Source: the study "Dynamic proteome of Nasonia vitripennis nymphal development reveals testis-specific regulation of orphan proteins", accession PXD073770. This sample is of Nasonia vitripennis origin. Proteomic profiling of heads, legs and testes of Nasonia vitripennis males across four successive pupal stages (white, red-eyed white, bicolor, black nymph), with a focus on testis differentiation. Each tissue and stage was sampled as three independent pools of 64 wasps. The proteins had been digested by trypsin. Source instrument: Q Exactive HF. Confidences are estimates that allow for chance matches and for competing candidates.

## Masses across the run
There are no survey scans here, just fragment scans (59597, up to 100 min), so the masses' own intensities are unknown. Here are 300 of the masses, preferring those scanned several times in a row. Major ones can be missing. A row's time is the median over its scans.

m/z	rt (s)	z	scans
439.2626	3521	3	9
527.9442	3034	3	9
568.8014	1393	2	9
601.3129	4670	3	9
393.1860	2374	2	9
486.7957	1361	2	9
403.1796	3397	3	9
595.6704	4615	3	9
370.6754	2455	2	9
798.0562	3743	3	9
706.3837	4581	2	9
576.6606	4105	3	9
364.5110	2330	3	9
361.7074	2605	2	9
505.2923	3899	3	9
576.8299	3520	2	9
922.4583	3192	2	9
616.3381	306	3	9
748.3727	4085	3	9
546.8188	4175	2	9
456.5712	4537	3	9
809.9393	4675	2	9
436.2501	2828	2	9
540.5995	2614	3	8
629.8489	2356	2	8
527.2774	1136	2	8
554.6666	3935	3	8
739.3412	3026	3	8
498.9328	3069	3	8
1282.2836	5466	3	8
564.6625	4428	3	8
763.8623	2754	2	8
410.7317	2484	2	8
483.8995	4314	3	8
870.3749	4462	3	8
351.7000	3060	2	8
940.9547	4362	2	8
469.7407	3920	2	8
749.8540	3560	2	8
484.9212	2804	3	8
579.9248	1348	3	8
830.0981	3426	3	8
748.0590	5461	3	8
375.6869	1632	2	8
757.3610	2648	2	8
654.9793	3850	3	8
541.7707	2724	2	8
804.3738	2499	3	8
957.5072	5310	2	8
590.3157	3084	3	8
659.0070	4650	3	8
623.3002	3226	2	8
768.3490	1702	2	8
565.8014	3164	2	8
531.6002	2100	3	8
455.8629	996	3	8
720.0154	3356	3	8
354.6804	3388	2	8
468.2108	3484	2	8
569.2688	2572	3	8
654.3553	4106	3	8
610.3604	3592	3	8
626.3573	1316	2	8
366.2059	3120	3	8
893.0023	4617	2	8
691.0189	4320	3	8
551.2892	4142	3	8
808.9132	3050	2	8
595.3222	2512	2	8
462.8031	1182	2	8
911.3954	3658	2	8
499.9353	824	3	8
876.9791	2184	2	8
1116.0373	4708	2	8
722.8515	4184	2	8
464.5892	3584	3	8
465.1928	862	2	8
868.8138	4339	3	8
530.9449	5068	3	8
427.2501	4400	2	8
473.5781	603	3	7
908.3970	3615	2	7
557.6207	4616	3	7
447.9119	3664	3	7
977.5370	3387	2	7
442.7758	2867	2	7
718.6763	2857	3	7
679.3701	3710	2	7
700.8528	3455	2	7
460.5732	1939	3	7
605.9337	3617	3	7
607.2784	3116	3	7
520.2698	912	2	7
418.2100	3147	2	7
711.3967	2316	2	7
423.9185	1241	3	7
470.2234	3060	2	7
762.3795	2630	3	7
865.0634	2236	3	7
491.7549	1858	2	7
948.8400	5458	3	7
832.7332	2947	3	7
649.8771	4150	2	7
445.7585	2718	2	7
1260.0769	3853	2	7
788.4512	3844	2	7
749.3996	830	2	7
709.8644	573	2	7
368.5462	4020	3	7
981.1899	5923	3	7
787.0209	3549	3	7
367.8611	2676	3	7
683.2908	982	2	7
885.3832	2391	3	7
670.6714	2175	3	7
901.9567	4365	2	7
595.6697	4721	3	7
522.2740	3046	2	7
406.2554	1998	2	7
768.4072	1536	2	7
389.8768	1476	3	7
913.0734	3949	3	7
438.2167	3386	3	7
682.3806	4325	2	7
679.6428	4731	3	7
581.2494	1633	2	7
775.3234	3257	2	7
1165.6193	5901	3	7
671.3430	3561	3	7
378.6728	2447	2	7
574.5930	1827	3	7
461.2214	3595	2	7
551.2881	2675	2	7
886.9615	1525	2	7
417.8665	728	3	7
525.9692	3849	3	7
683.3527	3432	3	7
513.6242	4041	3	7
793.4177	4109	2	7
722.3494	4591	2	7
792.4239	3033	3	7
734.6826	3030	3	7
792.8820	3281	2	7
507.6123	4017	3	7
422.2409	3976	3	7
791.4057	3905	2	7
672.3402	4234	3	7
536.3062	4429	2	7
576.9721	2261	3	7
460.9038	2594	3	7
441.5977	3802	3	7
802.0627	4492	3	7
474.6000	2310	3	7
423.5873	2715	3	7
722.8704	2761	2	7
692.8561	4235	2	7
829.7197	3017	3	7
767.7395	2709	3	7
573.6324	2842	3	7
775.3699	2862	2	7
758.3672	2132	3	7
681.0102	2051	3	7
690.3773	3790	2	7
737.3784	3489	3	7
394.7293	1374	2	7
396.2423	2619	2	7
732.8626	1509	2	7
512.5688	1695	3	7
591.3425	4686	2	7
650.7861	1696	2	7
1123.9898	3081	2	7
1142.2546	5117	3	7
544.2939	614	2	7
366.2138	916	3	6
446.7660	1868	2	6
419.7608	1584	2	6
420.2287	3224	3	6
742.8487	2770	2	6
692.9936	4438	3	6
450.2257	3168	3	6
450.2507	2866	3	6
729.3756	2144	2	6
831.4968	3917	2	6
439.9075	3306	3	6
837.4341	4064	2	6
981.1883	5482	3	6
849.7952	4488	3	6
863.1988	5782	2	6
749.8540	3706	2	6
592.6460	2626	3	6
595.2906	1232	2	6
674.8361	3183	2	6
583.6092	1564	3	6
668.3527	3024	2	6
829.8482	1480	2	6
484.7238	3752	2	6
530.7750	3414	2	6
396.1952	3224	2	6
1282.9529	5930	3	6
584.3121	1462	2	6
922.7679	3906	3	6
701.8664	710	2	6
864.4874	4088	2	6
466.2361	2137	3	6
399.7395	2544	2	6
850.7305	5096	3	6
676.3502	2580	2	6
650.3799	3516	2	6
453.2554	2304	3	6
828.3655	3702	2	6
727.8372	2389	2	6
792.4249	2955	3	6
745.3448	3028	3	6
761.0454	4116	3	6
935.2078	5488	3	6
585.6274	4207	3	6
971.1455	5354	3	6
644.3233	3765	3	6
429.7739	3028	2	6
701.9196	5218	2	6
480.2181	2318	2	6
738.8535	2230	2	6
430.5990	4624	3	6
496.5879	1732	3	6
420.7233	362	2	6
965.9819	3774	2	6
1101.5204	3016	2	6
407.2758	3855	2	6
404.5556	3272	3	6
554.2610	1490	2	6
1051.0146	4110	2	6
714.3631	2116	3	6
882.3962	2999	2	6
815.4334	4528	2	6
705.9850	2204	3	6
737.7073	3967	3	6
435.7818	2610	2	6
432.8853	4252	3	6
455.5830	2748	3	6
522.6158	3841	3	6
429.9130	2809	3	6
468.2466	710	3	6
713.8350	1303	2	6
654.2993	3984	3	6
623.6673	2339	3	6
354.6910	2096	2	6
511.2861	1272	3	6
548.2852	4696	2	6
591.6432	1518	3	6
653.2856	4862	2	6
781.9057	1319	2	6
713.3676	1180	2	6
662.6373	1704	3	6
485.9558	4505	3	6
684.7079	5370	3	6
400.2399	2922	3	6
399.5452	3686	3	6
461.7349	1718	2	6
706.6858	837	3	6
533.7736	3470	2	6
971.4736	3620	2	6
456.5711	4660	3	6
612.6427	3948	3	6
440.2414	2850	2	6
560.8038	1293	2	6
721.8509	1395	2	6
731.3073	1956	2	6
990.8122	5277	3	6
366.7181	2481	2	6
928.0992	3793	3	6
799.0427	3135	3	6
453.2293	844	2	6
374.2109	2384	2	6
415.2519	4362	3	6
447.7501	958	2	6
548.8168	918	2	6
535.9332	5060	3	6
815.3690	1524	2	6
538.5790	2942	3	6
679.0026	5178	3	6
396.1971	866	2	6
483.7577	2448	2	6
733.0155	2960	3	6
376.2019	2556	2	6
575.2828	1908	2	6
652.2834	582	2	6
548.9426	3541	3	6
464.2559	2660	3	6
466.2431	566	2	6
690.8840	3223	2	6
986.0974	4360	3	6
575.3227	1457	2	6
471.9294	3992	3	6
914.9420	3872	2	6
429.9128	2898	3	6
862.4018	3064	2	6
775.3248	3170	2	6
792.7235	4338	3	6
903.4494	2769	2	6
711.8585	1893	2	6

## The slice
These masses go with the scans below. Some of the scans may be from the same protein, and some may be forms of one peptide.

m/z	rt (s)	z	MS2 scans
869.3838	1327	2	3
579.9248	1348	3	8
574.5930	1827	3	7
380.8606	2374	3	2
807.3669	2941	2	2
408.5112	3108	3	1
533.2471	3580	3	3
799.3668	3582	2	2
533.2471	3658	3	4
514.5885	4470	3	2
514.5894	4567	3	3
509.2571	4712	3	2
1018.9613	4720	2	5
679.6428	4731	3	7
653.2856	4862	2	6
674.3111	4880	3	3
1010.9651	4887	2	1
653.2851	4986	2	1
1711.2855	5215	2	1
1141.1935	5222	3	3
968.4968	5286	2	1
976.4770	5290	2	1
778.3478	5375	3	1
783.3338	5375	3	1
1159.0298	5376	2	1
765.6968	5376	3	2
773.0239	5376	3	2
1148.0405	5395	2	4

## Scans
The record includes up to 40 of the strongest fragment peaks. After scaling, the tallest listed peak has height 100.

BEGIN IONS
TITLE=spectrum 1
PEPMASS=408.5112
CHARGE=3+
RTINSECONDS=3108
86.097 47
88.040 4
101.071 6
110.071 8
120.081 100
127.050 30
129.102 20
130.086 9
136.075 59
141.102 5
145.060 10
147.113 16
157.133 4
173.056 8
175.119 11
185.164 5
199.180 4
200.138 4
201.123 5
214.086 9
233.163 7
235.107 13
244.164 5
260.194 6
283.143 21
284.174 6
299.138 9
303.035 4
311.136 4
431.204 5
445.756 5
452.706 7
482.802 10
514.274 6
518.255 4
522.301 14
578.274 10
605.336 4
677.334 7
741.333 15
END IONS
Possible sequences:
  GDFYYFM[Oxidation]HK: 99%
Labelled peaks: Imm-F 120.081; Imm-Y 136.075; int FY-28 283.143; y1-18 129.102; y1 147.113; y5 741.333; y4 578.274; a2 145.060; y1-17 130.086; Imm-H 110.071; b2 173.056; y6^2+ 452.706; y2 284.174; y4-64 514.274; y3 431.204; Imm-D 88.040; int FY 311.136

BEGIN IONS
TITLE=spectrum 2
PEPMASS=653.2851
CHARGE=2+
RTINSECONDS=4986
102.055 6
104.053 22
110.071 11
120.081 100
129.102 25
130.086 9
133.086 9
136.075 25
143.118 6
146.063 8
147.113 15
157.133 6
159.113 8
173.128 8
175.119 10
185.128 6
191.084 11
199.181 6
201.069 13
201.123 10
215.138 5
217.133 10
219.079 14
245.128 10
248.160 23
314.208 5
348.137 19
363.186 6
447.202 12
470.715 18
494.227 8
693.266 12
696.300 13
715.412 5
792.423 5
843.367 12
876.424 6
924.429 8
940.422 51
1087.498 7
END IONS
Possible sequences:
  MSFPFWM[Oxidation]DTK: 95%
Labelled peaks: Imm-F 120.081; y7 940.422; y1-18 129.102; y2 248.160; Imm-M 104.053; b3-18 348.137; y7^2+ 470.715; y1 147.113; b2 219.079; b2-18 201.069; y5 696.300; int PFWM[Oxidation]D 693.266; y6 843.367; a2 191.084; int FP-28 217.133; int FP 245.128; y1-17 130.086; y8 1087.498; y7-64 876.424; y3 363.186

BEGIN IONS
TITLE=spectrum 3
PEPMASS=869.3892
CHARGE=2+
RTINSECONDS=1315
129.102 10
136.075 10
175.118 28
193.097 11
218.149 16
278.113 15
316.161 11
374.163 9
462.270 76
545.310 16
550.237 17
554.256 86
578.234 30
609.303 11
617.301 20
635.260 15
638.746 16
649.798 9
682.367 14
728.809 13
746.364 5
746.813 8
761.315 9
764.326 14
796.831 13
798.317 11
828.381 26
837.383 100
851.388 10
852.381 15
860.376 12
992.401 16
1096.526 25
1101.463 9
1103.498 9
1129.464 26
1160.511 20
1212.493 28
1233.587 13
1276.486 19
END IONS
Possible sequences:
  GYGYHGYGHHM[Oxidation]PFAK: 90%
Labelled peaks: p-64^2+ 837.383; y4 462.270; b5 578.234; b11-64 1212.493; b10 1129.464; y10-64 1096.526; y10 1160.511; b11 1276.486; a5 550.237; y2 218.149; b11^2+ 638.746; b9 992.401; b3 278.113; b6 635.260; y6-64 682.367; y11-64 1233.587; p-18^2+ 860.376; y5 609.303; a2 193.097; b7 798.317; Imm-Y 136.075; y1-18 129.102; a10 1101.463; y9 1103.498; y6 746.364

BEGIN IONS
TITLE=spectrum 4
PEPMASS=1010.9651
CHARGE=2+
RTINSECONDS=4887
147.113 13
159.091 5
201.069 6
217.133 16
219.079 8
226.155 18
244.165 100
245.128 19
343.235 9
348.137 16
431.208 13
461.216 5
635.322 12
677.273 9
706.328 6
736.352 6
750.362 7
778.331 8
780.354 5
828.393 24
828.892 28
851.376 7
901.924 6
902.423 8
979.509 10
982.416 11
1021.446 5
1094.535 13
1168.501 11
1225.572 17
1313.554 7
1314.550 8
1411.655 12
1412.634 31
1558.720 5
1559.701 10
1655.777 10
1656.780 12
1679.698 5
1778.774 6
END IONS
Compared with scan 2, this peptide measures about 715.36 Da heavier. Shared peaks include that scan's b2 and y1. Shifted by that mass, divided by the ion's charge: scan 2's y5 to 1411.655 (y11 here), y6 to 1558.720 (y12 here), y7 to 1655.777 (y13 here), y7^2+ to 828.393 (y13^2+ here).
Possible sequences:
  MSFPFWMDTKDYEVPK: 99%
Labelled peaks: y2 244.165; y13^2+ 13C 828.892; y13^2+ 828.393; int FP 245.128; y2-18 226.155; y10 1225.572; b3-18 348.137; int FP-28 217.133; y9 1094.535; y1 147.113; int PFW 431.208; y11 1411.655; y13 13C 1656.780; y13 1655.777; y8 979.509; int PFWMD 677.273; y3 343.235; y14^2+ 13C 902.423; b6-18 778.331; b2 219.079; y6 750.362; y11^2+ 706.328; y14^2+ 901.924; b2-18 201.069; y12 1558.720; Imm-W 159.091

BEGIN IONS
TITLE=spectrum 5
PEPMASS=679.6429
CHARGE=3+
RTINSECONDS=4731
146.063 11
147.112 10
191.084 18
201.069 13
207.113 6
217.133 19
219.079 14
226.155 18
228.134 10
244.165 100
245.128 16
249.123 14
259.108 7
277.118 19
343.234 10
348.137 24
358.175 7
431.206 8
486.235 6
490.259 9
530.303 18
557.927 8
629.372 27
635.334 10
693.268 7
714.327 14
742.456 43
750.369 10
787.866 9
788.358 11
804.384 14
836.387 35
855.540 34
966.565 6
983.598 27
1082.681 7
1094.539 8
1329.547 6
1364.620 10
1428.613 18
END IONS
Compared with scan 4, this peptide measures about 15.99 Da heavier. The peaks in common include that scan's b2, y1, y2, y3, y6 and y9. Moved by the same mass, divided by the ion's charge: scan 4's y11^2+ to 714.327, y13^2+ to 836.387.
Possible sequences:
  MSFPFWM[Oxidation]DTKDYEVPK: 99%
Labelled peaks: y2 244.165; y13^2+ 836.387; b3-18 348.137; int FP-28 217.133; a2 191.084; y2-18 226.155; int FP 245.128; b2 219.079; y13-64^2+ 804.384; y11^2+ 714.327; b2-18 201.069; y5 635.334; y1 147.112; y6 750.369; y3 343.234; y12^2+ 787.866; y8^2+ 490.259; y13^3+ 557.927; int PFW 431.206; y9 1094.539; int PFWM[Oxidation]D 693.268

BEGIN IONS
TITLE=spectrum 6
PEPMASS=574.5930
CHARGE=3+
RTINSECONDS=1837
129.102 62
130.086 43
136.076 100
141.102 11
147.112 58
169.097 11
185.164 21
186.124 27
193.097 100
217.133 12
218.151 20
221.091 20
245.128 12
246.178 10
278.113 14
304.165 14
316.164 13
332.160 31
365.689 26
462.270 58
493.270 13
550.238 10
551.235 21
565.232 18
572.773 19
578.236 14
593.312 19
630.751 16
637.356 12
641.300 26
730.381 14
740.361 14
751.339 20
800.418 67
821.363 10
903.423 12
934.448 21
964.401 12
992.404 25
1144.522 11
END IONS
Relative to scan 3, this peptide measures about 16.01 Da lighter. Recurring here: scan 3's b3, b5, b9, y2 and y4. Shifted by that mass, divided by the ion's charge: that scan's b11^2+ to 630.751, y10 to 1144.522.
Possible sequences:
  GYGYHGYGHHMPFAK: 99%
Labelled peaks: Imm-Y 136.076; a2 193.097; y1-18 129.102; y1 147.112; y4 462.270; y1-17 130.086; y11^2+ 641.300; y6^2+ 365.689; b9 992.404; y2 218.151; y13^2+ 751.339; b2 221.091; y10^2+ 572.773; y5 593.312; b10^2+ 565.232; b11^2+ 630.751; b3 278.113; b5 578.236; y6 730.381; int PFA 316.164; int PF 245.128; a9 964.401; int PF-28 217.133; y10 1144.522; a5 550.238

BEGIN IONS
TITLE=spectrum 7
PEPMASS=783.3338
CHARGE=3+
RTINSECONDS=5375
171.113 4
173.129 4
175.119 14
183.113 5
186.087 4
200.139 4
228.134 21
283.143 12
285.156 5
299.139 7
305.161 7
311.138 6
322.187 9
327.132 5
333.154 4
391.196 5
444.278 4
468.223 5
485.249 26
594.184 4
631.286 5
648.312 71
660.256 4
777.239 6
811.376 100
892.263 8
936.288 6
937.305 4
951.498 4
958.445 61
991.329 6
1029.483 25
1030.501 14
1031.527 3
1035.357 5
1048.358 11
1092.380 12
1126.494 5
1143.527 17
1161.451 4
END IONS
Possible sequences:
  LNYFTEDVGLNAFYYYFR, carrying an iron(III) ion in place of three protons (+52.911 Da) at an undetermined site: 90%
Labelled peaks: y5 811.376; y4 648.312; y6 958.445; y3 485.249; y7 1029.483; b2 228.134; y8 1143.527; y1 175.119; int YF-28 283.143; b9 1092.380; y2 322.187; y2-17 305.161; int YY-28 299.139; b7 936.288; int YF 311.138; b8 1035.357; int GLN 285.156; int YY 327.132; y3-17 468.223; y8-17 1126.494; b3 391.196; y4-17 631.286; a2 200.139; int GL 171.113; int NAF 333.154; int NA 186.087

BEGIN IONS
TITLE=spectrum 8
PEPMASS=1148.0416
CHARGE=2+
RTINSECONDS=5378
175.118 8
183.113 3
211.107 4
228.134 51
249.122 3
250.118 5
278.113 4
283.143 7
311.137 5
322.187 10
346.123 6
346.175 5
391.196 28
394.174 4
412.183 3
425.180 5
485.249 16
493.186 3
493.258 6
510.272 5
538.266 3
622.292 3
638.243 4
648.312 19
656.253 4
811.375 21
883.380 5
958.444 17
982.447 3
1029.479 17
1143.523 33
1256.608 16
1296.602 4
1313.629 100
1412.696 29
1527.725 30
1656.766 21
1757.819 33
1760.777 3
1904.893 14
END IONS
Compared with scan 7, this peptide measures about 52.91 Da lighter. The peaks in common include that scan's y1, y2, y3, y4, y5, y6, y7 and y8. Moved by the same mass: that scan's b7 to 883.380, b8 to 982.447.
Possible sequences:
  LNYFTEDVGLNAFYYYFR: 99%
Labelled peaks: y10 1313.629; b2 228.134; y8 1143.523; y14 1757.819; y12 1527.725; y11 1412.696; b3 391.196; y13 1656.766; y5 811.375; y4 648.312; y6 958.444; y7 1029.479; y9 1256.608; y3 485.249; y15 1904.893; y2 322.187; y1 175.118; int YF-28 283.143; int TED 346.123; int YF 311.137; int NYF 425.180; a4 510.272; b7 883.380; int NY-28 250.118; b2-17 211.107; int NY 278.113; y10-17 1296.602; int YFT-18 394.174; int YFT 412.183; int FT 249.122; b4 538.266; b8 982.447

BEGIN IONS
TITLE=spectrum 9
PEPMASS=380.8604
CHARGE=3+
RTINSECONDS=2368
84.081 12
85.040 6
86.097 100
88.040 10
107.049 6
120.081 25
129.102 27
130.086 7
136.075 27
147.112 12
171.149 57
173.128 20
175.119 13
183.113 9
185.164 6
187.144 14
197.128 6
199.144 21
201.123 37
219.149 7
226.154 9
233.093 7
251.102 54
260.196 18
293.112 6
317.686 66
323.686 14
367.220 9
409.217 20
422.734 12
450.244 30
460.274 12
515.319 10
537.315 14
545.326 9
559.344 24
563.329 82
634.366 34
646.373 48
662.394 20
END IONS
Possible sequences:
  DYEVPKSFR: 99%
Labelled peaks: y5^2+ 317.686; a2 251.102; y5 634.366; Imm-Y 136.075; Imm-F 120.081; y3 409.217; y4 537.315; y1 175.119; y7-18^2+ 422.734; Imm-K-17 84.081; a1 88.040; y6^2+ 367.220

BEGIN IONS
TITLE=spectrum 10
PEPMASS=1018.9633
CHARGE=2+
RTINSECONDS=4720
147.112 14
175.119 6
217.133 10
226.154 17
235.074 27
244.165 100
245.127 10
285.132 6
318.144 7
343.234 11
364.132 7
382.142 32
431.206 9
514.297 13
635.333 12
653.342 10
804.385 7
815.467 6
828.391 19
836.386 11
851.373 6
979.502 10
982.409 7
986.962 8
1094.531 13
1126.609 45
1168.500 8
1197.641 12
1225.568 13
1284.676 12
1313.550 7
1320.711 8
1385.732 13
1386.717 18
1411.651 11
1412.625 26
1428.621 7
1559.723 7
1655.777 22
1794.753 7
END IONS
The same neutral mass as scan 5, in a different charge state and at about the same time. A modification may sit on another residue here, which would move the fragments between the two sites. Shared peaks include that scan's y1, y2, y3, y5 and y9.
Possible sequences:
  M[Oxidation]SFPFWMDTKDYEVPK: 99%
Labelled peaks: y2 244.165; b3 382.142; b2 235.074; y13 1655.777; y13^2+ 828.391; y2-18 226.154; y1 147.112; y9 1094.531; y10 1225.568; y5 635.333; y11 1411.651; y3 343.234; int FP-28 217.133; int FP 245.127; y8 979.502; int PFW 431.206; p-64^2+ 986.962; b3-64 318.144; b3-18 364.132

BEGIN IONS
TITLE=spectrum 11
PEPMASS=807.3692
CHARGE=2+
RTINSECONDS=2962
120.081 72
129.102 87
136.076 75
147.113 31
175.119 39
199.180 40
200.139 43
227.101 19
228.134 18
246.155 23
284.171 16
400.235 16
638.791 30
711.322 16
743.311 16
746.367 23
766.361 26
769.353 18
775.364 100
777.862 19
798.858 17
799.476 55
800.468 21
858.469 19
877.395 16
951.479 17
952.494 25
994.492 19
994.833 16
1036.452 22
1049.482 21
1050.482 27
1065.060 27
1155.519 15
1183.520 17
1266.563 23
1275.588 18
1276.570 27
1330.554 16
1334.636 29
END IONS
Possible sequences:
  SFRGDFYYFM[Oxidation]HK: 90%
Labelled peaks: p-64^2+ 775.364; y1-18 129.102; Imm-Y 136.076; Imm-F 120.081; y1 147.113; b10-64 1266.563; b8 1036.452; b9 1183.520; y2 284.171; b10 1330.554; a9 1155.519

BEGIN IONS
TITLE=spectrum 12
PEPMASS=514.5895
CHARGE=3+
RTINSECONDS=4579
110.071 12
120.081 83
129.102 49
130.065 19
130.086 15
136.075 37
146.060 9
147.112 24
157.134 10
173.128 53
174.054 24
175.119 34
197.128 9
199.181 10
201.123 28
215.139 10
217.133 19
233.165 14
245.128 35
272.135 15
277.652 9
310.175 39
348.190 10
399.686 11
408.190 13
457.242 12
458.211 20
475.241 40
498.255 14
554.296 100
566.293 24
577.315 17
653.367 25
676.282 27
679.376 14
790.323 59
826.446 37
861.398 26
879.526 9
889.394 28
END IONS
Possible sequences:
  RDWW[Dioxidation]NVVPFYK: 85%
Labelled peaks: y4 554.296; Imm-F 120.081; b5 790.323; y1-18 129.102; y2 310.175; Imm-Y 136.075; int PF 245.128; b6 889.394; b4 676.282; a6 861.398; y5 653.367; y1 147.112; b3 458.211; int PF-28 217.133; y1-17 130.086; b2 272.135; int PFY 408.190; y3 457.242; y4^2+ 277.652; int VP 197.128

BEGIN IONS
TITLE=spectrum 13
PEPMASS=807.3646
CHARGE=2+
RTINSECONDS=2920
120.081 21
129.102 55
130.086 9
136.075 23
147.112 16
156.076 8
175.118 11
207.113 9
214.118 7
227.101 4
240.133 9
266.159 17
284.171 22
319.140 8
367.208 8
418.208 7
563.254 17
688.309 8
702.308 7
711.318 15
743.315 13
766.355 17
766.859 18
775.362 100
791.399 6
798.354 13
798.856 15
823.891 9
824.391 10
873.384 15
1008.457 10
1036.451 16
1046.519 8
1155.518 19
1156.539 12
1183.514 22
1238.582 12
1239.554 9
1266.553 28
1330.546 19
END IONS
The same precursor as scan 11. Shared peaks include scan 11's b8, b9, b10, y1 and y2.
Possible sequences:
  SFRGDFYYFM[Oxidation]HK: 99%
Labelled peaks: p-64^2+ 775.362; y1-18 129.102; b10-64 1266.553; Imm-Y 136.075; y2 284.171; b9 1183.514; Imm-F 120.081; a9 1155.518; b10 1330.546; b5 563.254; y2-18 266.159; y1 147.112; b8 1036.451; p-18^2+ 13C 798.856; b7 873.384; p-18^2+ 798.354; a8 1008.457; y1-17 130.086; a2 207.113; y3-64 367.208

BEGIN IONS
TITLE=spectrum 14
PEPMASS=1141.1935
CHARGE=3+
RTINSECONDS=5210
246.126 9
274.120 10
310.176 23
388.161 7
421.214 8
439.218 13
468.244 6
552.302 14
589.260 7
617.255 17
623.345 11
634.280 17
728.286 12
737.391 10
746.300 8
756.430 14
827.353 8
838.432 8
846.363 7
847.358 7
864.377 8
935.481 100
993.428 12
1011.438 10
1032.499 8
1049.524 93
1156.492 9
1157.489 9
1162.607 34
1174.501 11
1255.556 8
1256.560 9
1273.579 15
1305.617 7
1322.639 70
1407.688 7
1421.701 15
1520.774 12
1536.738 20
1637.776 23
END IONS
Possible sequences:
  GSFENVETFYVYSNFTDVC[Carbamidomethyl]INPTNALEYK: 99%
Labelled peaks: y8 935.481; y9 1049.524; y11 1322.639; y10 1162.607; y14 1637.776; y2 310.176; y13 1536.738; b6 634.280; b6-17 617.255; y12 1421.701; b11 1273.579; y4 552.302; y3 439.218; b9-18 993.428; b10 1174.501; y5 623.345; b3-18 274.120; b9 1011.438; y6 737.391; b11-17 1256.560; b10-17 1157.489; b10-18 1156.492; b11-18 1255.556; y7 838.432; y9-17 1032.499; b7-17 746.300; b8 864.377; int C[Carbamidomethyl]IN 388.161; b8-18 846.363; y11-17 1305.617; y8^2+ 468.244

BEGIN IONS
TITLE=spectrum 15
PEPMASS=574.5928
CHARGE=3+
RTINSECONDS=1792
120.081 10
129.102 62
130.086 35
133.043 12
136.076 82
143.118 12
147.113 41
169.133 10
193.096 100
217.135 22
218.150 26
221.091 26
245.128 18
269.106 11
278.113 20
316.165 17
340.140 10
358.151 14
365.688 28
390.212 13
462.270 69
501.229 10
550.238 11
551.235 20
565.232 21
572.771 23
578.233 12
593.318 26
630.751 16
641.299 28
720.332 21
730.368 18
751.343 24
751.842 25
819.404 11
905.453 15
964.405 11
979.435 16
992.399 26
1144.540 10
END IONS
The same precursor as scan 6. The peaks in common include that scan's y2, y4, y6, y6^2+, y10, y10^2+, y11^2+ and y13^2+.
Possible sequences:
  GYGYHGYGHHMPFAK: 99%
Labelled peaks: a2 193.096; Imm-Y 136.076; y4 462.270; y1-18 129.102; y1 147.113; y1-17 130.086; y11^2+ 641.299; y6^2+ 365.688; y2 218.150; b2 221.091; b9 992.399; y13^2+ 13C 751.842; y13^2+ 751.343; y10^2+ 572.771; int PF-28 217.135; b10^2+ 565.232; b3 278.113; y6 730.368; int PF 245.128; int PFA 316.165; b11^2+ 630.751; int GYH 358.151; b5 578.233; int HM 269.106; a9 964.405; a5 550.238; y10 1144.540; Imm-F 120.081; y13^3+ 501.229

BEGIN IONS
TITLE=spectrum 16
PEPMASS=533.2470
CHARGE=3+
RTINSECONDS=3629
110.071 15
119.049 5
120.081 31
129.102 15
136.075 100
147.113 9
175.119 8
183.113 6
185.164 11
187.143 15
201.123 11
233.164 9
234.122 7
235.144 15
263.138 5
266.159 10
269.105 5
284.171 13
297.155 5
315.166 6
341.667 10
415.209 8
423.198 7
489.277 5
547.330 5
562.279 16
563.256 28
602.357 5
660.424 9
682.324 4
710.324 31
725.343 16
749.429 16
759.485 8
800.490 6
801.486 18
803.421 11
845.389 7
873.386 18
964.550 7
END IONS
Against scan 13, the neutral mass is about 16.00 Da lighter. Recurring here: scan 13's b5, b7, y1 and y2.
Possible sequences:
  SFRGDFYYFMHK: 99%
Labelled peaks: Imm-Y 136.075; Imm-F 120.081; b6 710.324; b5 563.256; b7 873.386; y4 562.279; y5 725.343; Imm-H 110.071; y1-18 129.102; y2 284.171; y2-18 266.159; y1 147.113; y3 415.209; a7 845.389; int MH 269.105

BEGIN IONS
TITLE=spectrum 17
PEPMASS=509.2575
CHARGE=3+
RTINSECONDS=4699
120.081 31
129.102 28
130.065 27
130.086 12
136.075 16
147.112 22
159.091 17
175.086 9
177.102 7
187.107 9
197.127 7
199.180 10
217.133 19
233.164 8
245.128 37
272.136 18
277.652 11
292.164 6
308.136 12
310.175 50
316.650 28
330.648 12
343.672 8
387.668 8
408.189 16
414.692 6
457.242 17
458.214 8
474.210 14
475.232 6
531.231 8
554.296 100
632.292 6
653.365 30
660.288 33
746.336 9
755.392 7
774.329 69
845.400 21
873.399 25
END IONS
Possible sequences:
  RDW[Oxidation]WNVVPFYK: 45%
  RDWW[Oxidation]NVVPFYK: 30%
The site of the modification is ambiguous.
Labelled peaks (top candidate): y4 554.296; b5 774.329; y2 310.175; int PF 245.128; b4 660.288; Imm-F 120.081; y5 653.365; y1-18 129.102; b6 873.399; y1 147.112; a6 845.400; int PF-28 217.133; b2 272.136; y3 457.242; Imm-W 159.091; Imm-Y 136.075; int PFY 408.189; b3 474.210; b4^2+ 330.648; y1-17 130.086; y4^2+ 277.652; a5 746.336; b5^2+ 387.668; int VP 197.127; a4 632.292; y2-18 292.164

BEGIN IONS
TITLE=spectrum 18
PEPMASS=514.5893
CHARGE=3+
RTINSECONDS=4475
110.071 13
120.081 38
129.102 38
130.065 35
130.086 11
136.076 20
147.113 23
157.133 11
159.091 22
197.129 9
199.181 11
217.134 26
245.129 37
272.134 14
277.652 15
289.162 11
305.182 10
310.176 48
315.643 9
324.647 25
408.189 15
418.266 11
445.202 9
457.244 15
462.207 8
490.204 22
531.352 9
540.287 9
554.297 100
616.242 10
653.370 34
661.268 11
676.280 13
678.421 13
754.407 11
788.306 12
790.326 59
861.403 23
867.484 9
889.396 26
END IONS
Same precursor as scan 12, but 2 min earlier. A modification may sit on another residue here, which would move the fragments between the two sites. The peaks in common include that scan's b5, b6, y1, y2, y3, y4, y4^2+ and y5.
Possible sequences:
  RDW[Dioxidation]WNVVPFYK: 85%
Labelled peaks: y4 554.297; b5 790.326; y2 310.176; Imm-F 120.081; y1-18 129.102; int PF 245.129; y5 653.370; int PF-28 217.134; b6 889.396; y1 147.113; a6 861.403; b3 490.204; Imm-W 159.091; Imm-Y 136.076; int PFY 408.189; y3 457.244; y4^2+ 277.652; b2 272.134; b4 676.280; y1-17 130.086; b6^2+ 445.202; int VP 197.129; a3 462.207

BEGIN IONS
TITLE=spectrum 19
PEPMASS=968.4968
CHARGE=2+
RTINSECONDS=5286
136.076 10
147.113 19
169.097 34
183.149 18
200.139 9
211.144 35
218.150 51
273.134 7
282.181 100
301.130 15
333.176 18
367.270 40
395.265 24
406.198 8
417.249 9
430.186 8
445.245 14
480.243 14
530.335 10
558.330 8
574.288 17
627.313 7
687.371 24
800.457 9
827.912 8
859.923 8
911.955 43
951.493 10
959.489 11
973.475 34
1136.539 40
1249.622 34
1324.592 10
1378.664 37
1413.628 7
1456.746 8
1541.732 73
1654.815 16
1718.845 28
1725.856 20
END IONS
Possible sequences: unknown

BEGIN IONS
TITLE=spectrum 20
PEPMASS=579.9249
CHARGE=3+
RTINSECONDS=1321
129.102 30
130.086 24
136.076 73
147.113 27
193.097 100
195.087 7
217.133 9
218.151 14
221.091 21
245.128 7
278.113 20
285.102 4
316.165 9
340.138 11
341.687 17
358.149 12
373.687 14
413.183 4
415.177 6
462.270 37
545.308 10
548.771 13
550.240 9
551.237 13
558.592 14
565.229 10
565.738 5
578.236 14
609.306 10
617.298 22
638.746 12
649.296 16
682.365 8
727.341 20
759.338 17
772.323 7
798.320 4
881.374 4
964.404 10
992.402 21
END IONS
The same neutral mass as scan 3, at another charge and at about the same time. The peaks in common include that scan's b3, b5, b7, b9, b11^2+, y2, y4 and y5.
Possible sequences:
  GYGYHGYGHHM[Oxidation]PFAK: 99%
Labelled peaks: a2 193.097; Imm-Y 136.076; y4 462.270; y1-18 129.102; y1 147.113; y1-17 130.086; y11-64^2+ 617.298; b9 992.402; b2 221.091; y13-64^2+ 727.341; b3 278.113; y13^2+ 759.338; y6-64^2+ 341.687; y11^2+ 649.296; b5 578.236; y2 218.151; p-64^3+ 558.592; y6^2+ 373.687; int GYH 358.149; b11^2+ 638.746; y5 609.306; y5-64 545.308; b10^2+ 565.229; a9 964.404; int PFA 316.165; a5 550.240; int PF-28 217.133; y6-64 682.365; int PF 245.128; int HG 195.087; int HM[Oxidation] 285.102; b7 798.320

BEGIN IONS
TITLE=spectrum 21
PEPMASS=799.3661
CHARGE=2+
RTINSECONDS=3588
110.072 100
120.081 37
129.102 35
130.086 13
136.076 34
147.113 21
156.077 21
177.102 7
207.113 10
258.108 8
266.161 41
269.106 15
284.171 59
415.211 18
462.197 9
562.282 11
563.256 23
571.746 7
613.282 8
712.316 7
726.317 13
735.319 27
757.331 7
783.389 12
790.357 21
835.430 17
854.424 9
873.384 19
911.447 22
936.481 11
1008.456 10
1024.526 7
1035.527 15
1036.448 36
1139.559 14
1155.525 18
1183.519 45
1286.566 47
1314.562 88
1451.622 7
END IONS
Same neutral mass as scan 16, at another charge. The peaks in common include that scan's b5, b7, y1, y2, y3 and y4.
Possible sequences:
  SFRGDFYYFMHK: 99%
Labelled peaks: Imm-H 110.072; b10 1314.562; y2 284.171; a10 1286.566; b9 1183.519; y2-18 266.161; Imm-F 120.081; b8 1036.448; y1-18 129.102; Imm-Y 136.076; b5 563.256; y1 147.113; p-18^2+ 790.357; b7 873.384; y3 415.211; a9 1155.525; int MH 269.106; y1-17 130.086; b11^2+ 726.317; y4 562.282; a2 207.113; a8 1008.456; b11 1451.622
Probably co-isolated: SDQHFAATTNSVDLGAGLSYTDK (3+), giving y5 613.282; b7 757.331; y7 783.389; y8 854.424; y9 911.447; y10 1024.526; y11 1139.559

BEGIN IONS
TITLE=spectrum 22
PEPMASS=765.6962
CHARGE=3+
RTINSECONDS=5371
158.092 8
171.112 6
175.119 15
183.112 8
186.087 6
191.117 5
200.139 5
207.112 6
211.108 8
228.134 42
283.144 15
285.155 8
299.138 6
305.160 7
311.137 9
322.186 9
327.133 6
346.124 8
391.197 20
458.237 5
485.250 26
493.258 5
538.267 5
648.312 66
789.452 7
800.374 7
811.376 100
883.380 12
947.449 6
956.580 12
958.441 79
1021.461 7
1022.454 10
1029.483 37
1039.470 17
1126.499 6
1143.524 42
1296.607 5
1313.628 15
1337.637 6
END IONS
The same neutral mass as scan 8, in a different charge state and at about the same time. The peaks in common include that scan's y2, y3, y4, y5, y6, y7, y8 and y10.
Possible sequences:
  LNYFTEDVGLNAFYYYFR: 99%
Labelled peaks: y5 811.376; y6 958.441; y4 648.312; y8 1143.524; b2 228.134; y7 1029.483; y3 485.250; b3 391.197; b9 1039.470; y10 1313.628; y1 175.119; int YF-28 283.144; b7 883.380; y2 322.186; int YF 311.137; int TED 346.124; int GLN 285.155; y1-17 158.092; b2-17 211.108; b9-18 1021.461; y2-17 305.160; int YY-28 299.138; int NA 186.087; int GL 171.112; b12 1337.637; int YY 327.133; y8-17 1126.499; y10-17 1296.607; a2 200.139; b4 538.267

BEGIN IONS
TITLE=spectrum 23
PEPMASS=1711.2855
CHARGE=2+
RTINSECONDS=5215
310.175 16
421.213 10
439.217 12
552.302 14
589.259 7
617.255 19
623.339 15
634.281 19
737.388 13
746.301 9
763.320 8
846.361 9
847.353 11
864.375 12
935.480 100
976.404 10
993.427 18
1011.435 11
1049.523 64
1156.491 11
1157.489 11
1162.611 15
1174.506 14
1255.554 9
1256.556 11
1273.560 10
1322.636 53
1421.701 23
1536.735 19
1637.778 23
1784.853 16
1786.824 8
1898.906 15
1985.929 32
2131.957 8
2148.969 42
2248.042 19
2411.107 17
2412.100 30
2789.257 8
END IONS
The same neutral mass as scan 14, at another charge and at about the same time. Recurring here: scan 14's y6, y8, y9, y10, y11, y12, y13 and y14.
Possible sequences:
  GSFENVETFYVYSNFTDVC[Carbamidomethyl]INPTNALEYK: 99%
Labelled peaks: y8 935.480; y9 1049.523; y11 1322.636; y18 2148.969; y17 1985.929; y20 13C 2412.100; y12 1421.701; y14 1637.778; b6 634.281; y13 1536.735; y19 2248.042; b6-17 617.255; b9-18 993.427; y20 2411.107; y15 1784.853; y2 310.175; y10 1162.611; y5 623.339; y16 1898.906; b10 1174.506; y4 552.302; y6 737.388; b8 864.375; y3 439.217; b11-17 1256.556; b8-17 847.353; b9 1011.435; b10-17 1157.489; b10-18 1156.491; y3-18 421.213; b11 1273.560; b8-18 846.361; b11-18 1255.554; b7-17 746.301; y18-17 2131.957; b7 763.320

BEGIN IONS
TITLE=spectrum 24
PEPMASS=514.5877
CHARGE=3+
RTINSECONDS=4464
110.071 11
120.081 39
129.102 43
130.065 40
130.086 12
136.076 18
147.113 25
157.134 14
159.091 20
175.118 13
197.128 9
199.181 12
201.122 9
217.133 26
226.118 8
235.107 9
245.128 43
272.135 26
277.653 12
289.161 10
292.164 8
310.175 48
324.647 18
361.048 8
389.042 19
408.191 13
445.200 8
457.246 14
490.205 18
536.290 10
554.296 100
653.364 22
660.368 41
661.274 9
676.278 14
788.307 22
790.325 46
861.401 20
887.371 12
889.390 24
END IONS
The same precursor as scan 18 and at about the same time. Shared peaks include that scan's b6, b6^2+, y1, y2, y3, y4, y4^2+ and y5.
Possible sequences:
  RDW[Dioxidation]WNVVPFYK: 85%
Labelled peaks: y4 554.296; y2 310.175; b5 790.325; int PF 245.128; y1-18 129.102; Imm-F 120.081; int PF-28 217.133; b2 272.135; y1 147.113; b6 889.390; y5 653.364; a6 861.401; Imm-W 159.091; b3 490.205; Imm-Y 136.076; b4 676.278; y3 457.246; int PFY 408.191; y4^2+ 277.653; y1-17 130.086; y4-18 536.290; int VP 197.128; b6^2+ 445.200; y2-18 292.164

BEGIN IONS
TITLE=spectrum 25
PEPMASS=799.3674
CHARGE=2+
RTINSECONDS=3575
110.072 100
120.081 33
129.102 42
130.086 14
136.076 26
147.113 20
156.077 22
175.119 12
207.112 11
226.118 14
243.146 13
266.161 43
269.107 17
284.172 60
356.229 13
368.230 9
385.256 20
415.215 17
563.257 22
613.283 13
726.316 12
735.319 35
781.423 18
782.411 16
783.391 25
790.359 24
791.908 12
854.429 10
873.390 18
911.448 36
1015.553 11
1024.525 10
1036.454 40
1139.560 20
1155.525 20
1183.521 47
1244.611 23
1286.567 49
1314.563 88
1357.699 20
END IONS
Same neutral mass as scan 16, in a different charge state. Shared peaks include that scan's b5, b7, y1, y2 and y3.
Possible sequences:
  SFRGDFYYFMHK: 99%
Labelled peaks: Imm-H 110.072; b10 1314.563; y2 284.172; a10 1286.567; b9 1183.521; y2-18 266.161; y1-18 129.102; b8 1036.454; Imm-F 120.081; Imm-Y 136.076; p-18^2+ 790.359; b5 563.257; a9 1155.525; y1 147.113; b7 873.390; int MH 269.107; y3 415.215; y1-17 130.086; b11^2+ 726.316; a2 207.112
Probably co-isolated: SDQHFAATTNSVDLGAGLSYTDK (3+), giving y5 613.283; y7 783.391; y8 854.429; y9 911.448; y10 1024.525; y11 1139.560

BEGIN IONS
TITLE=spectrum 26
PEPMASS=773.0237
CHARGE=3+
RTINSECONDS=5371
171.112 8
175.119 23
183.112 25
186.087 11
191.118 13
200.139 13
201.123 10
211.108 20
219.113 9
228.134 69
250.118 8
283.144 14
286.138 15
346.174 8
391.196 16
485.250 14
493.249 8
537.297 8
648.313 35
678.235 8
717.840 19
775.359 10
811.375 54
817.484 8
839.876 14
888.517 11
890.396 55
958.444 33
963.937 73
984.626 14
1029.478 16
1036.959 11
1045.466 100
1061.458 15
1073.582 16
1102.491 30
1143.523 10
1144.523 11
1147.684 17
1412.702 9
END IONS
Relative to scan 8, this peptide measures about 21.98 Da heavier. The peaks in common include that scan's y1, y3, y4, y5, y6, y7, y8 and y11.
Possible sequences:
  LNYFTEDVGLNAFYYYFR, carrying a sodium ion in place of a proton (+21.982 Da) at an undetermined site: 90%
Labelled peaks: y16^2+ 1045.466; y15^2+ 963.937; b2 228.134; y14^2+ 890.396; y5 811.375; y4 648.313; y6 958.444; y17^2+ 1102.491; y1 175.119; b2-17 211.108; y7 1029.478; b3 391.196; b9 1061.458; y3 485.250; y13^2+ 839.876; int AF-28 191.118; a2 200.139; y8 13C 1144.523; int NA 186.087; y16-17^2+ 1036.959; y8 1143.523; y12^2+ 775.359; y11 1412.702; int AF 219.113; int GL 171.112

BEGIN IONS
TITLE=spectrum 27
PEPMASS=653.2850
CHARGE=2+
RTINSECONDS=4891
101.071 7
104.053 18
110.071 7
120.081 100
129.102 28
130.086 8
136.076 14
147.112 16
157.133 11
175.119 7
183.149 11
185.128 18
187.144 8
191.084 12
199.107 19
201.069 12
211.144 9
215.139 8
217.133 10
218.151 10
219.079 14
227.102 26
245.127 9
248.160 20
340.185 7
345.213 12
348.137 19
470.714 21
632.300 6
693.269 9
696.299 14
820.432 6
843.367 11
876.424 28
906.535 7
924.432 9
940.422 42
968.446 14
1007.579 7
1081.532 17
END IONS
The same precursor as scan 2, but 2 min earlier. The peaks in common include that scan's b2, y1, y2, y5, y6, y7 and y7^2+.
Possible sequences:
  MSFPFWM[Oxidation]DTK: 99%
Labelled peaks: Imm-F 120.081; y7 940.422; y1-18 129.102; y7-64 876.424; y7^2+ 470.714; y2 248.160; b3-18 348.137; Imm-M 104.053; y1 147.112; b2 219.079; y5 696.299; a2 191.084; b2-18 201.069; y6 843.367; int FP-28 217.133; int PFWM[Oxidation]D 693.269; int FP 245.127; y1-17 130.086; y5-64 632.300

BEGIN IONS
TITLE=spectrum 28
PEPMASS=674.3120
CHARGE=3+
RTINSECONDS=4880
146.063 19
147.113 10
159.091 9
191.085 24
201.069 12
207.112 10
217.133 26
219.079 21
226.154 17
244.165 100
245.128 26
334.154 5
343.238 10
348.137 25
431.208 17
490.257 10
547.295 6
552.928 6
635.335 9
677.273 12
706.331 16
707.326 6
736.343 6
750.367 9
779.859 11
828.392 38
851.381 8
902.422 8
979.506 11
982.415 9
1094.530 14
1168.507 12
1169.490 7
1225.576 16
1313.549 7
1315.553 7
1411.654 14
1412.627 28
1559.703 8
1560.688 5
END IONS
The same neutral mass as scan 4, in a different charge state and at about the same time. Recurring here: that scan's y3, y6, y8, y9, y10, y11, y11^2+ and y13^2+.
Possible sequences:
  MSFPFWMDTKDYEVPK: 99%
Labelled peaks: y2 244.165; y13^2+ 828.392; int FP-28 217.133; int FP 245.128; b3-18 348.137; a2 191.085; b2 219.079; y2-18 226.154; int PFW 431.208; y10 1225.576; y11^2+ 706.331; y11 1411.654; y9 1094.530; int PFWMD 677.273; b2-18 201.069; y8 979.506; y12^2+ 779.859; y8^2+ 490.257; y1 147.113; y3 343.238; y5 635.335; y6 750.367; Imm-W 159.091; int FW 334.154

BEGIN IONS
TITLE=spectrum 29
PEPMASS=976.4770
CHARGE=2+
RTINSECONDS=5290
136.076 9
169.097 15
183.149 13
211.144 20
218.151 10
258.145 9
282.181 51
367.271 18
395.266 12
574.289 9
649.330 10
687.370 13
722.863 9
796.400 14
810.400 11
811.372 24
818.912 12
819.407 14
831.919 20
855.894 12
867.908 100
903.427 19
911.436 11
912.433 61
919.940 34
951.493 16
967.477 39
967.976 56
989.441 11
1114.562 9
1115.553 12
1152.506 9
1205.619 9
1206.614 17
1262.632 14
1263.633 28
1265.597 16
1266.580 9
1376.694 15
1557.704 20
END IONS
Possible sequences: unidentified

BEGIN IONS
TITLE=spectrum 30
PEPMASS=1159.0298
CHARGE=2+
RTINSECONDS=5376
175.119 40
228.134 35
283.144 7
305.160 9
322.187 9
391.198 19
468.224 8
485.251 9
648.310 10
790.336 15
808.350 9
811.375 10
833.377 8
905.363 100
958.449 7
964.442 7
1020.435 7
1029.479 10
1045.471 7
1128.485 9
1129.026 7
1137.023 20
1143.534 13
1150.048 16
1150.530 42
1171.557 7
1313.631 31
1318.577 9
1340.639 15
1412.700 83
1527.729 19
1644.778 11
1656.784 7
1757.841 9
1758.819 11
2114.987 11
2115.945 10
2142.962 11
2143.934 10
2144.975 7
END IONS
Possible sequences: no peptide assigned

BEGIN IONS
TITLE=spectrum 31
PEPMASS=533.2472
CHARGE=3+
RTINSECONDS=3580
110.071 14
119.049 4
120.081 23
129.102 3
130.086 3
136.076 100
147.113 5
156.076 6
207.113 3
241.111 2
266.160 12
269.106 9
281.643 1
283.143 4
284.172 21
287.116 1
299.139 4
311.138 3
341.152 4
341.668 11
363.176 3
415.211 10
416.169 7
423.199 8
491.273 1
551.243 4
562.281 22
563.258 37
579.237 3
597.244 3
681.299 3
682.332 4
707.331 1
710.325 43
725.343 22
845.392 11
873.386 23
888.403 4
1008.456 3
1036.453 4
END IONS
The same neutral mass as scan 25, in a different charge state and at about the same time. Shared peaks include that scan's b5, b7, b8, y1, y2 and y3.
Possible sequences:
  SFRGDFYYFMHK: 99%
Labelled peaks: Imm-Y 136.076; b6 710.325; b5 563.258; Imm-F 120.081; b7 873.386; y4 562.281; y5 725.343; y2 284.172; Imm-H 110.071; y2-18 266.160; a7 845.392; y3 415.211; int MH 269.106; y1 147.113; a6 682.332; b8 1036.453; int FY-28 283.143; y6 888.403; int YFMH 579.237; y1-18 129.102; y1-17 130.086; a8 1008.456; a2 207.113; int FY 311.138; y5^2+ 363.176; int MH-28 241.111; y4^2+ 281.643

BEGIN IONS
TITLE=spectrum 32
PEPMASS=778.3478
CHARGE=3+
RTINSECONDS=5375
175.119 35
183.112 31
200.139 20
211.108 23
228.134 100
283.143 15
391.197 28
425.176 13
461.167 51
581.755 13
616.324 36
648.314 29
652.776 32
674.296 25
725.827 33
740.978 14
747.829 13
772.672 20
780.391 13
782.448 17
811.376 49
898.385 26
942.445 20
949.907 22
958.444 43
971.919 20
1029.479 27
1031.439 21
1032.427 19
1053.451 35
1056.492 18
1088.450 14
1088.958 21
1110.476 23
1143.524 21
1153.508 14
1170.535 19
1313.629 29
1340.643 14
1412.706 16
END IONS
Against scan 8, the neutral mass is about 37.95 Da heavier. The peaks in common include that scan's y1, y4, y5, y6, y7, y8, y10 and y11.
Possible sequences:
  LNYFTEDVGLNAFYYYFR + a potassium ion in place of a proton (+37.956 Da) (site open): 90%
Labelled peaks: b2 228.134; y5 811.376; y6 958.444; y16^2+ 1053.451; y1 175.119; y4 648.314; y10 1313.629; b3 391.197; y7 1029.479; y14^2+ 898.385; b2-17 211.108; y17^2+ 1110.476; y8 1143.524; a2 200.139; y15^2+ 971.919; p-17^3+ 772.672; y11 1412.706

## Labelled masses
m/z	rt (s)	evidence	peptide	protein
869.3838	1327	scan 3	GYGYHGYGHHM[Oxidation]PFAK	Uncharacterized protein (A0A7M7IX93)
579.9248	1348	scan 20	GYGYHGYGHHM[Oxidation]PFAK	Uncharacterized protein (A0A7M7IX93)
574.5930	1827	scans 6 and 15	GYGYHGYGHHMPFAK	Uncharacterized protein (A0A7M7IX93)
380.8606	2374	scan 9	DYEVPKSFR	Uncharacterized protein (A0A7M7IX93)
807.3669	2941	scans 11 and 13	SFRGDFYYFM[Oxidation]HK	Uncharacterized protein (A0A7M7IX93)
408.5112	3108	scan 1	GDFYYFM[Oxidation]HK	Uncharacterized protein (A0A7M7IX93)
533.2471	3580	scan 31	SFRGDFYYFMHK	Uncharacterized protein (A0A7M7IX93)
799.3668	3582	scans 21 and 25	SFRGDFYYFMHK	Uncharacterized protein (A0A7M7IX93)
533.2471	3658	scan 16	SFRGDFYYFMHK	Uncharacterized protein (A0A7M7IX93)
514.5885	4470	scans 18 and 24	RDW[Dioxidation]WNVVPFYK	Uncharacterized protein (A0A7M7IX93)
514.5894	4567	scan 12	RDWW[Dioxidation]NVVPFYK	Uncharacterized protein (A0A7M7IX93)
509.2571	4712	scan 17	RDW[Oxidation]WNVVPFYK (only a guess)	Uncharacterized protein (A0A7M7IX93), if the peptide is right
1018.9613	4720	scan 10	M[Oxidation]SFPFWMDTKDYEVPK	Uncharacterized protein (A0A7M7IX93)
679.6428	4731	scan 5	MSFPFWM[Oxidation]DTKDYEVPK	Uncharacterized protein (A0A7M7IX93)
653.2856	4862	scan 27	MSFPFWM[Oxidation]DTK	Uncharacterized protein (A0A7M7IX93)
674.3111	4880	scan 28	MSFPFWMDTKDYEVPK	Uncharacterized protein (A0A7M7IX93)
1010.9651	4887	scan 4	MSFPFWMDTKDYEVPK	Uncharacterized protein (A0A7M7IX93)
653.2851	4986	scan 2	MSFPFWM[Oxidation]DTK	Uncharacterized protein (A0A7M7IX93)
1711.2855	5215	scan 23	GSFENVETFYVYSNFTDVC[Carbamidomethyl]INPTNALEYK	Uncharacterized protein (A0A7M7IX93)
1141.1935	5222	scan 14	GSFENVETFYVYSNFTDVC[Carbamidomethyl]INPTNALEYK	Uncharacterized protein (A0A7M7IX93)
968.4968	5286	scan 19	unknown	-
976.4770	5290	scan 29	unknown	-
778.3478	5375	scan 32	LNYFTEDVGLNAFYYYFR plus a potassium ion in place of a proton (+37.956 Da), site not determined	Uncharacterized protein (A0A7M7IX93)
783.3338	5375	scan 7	LNYFTEDVGLNAFYYYFR + an iron(III) ion in place of three protons (+52.911 Da) (site open)	Uncharacterized protein (A0A7M7IX93)
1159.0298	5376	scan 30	unknown	-
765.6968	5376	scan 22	LNYFTEDVGLNAFYYYFR	Uncharacterized protein (A0A7M7IX93)
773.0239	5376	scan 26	LNYFTEDVGLNAFYYYFR with a sodium ion in place of a proton (+21.982 Da); the site is not settled	Uncharacterized protein (A0A7M7IX93)
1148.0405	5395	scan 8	LNYFTEDVGLNAFYYYFR	Uncharacterized protein (A0A7M7IX93)

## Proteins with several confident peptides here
- Scans 1, 2, 3, 4, 5, 6, 7, 8, 9, 10, 11, 12, 13, 14, 15, 16, 18, 20, 21, 22, 23, 24, 25, 26, 27, 28, 31 and 32: 9 peptides of Uncharacterized protein (A0A7M7IX93). These scans cover residues 187-276 and 322-332 of its 698 residues. Scan 17 may belong here too.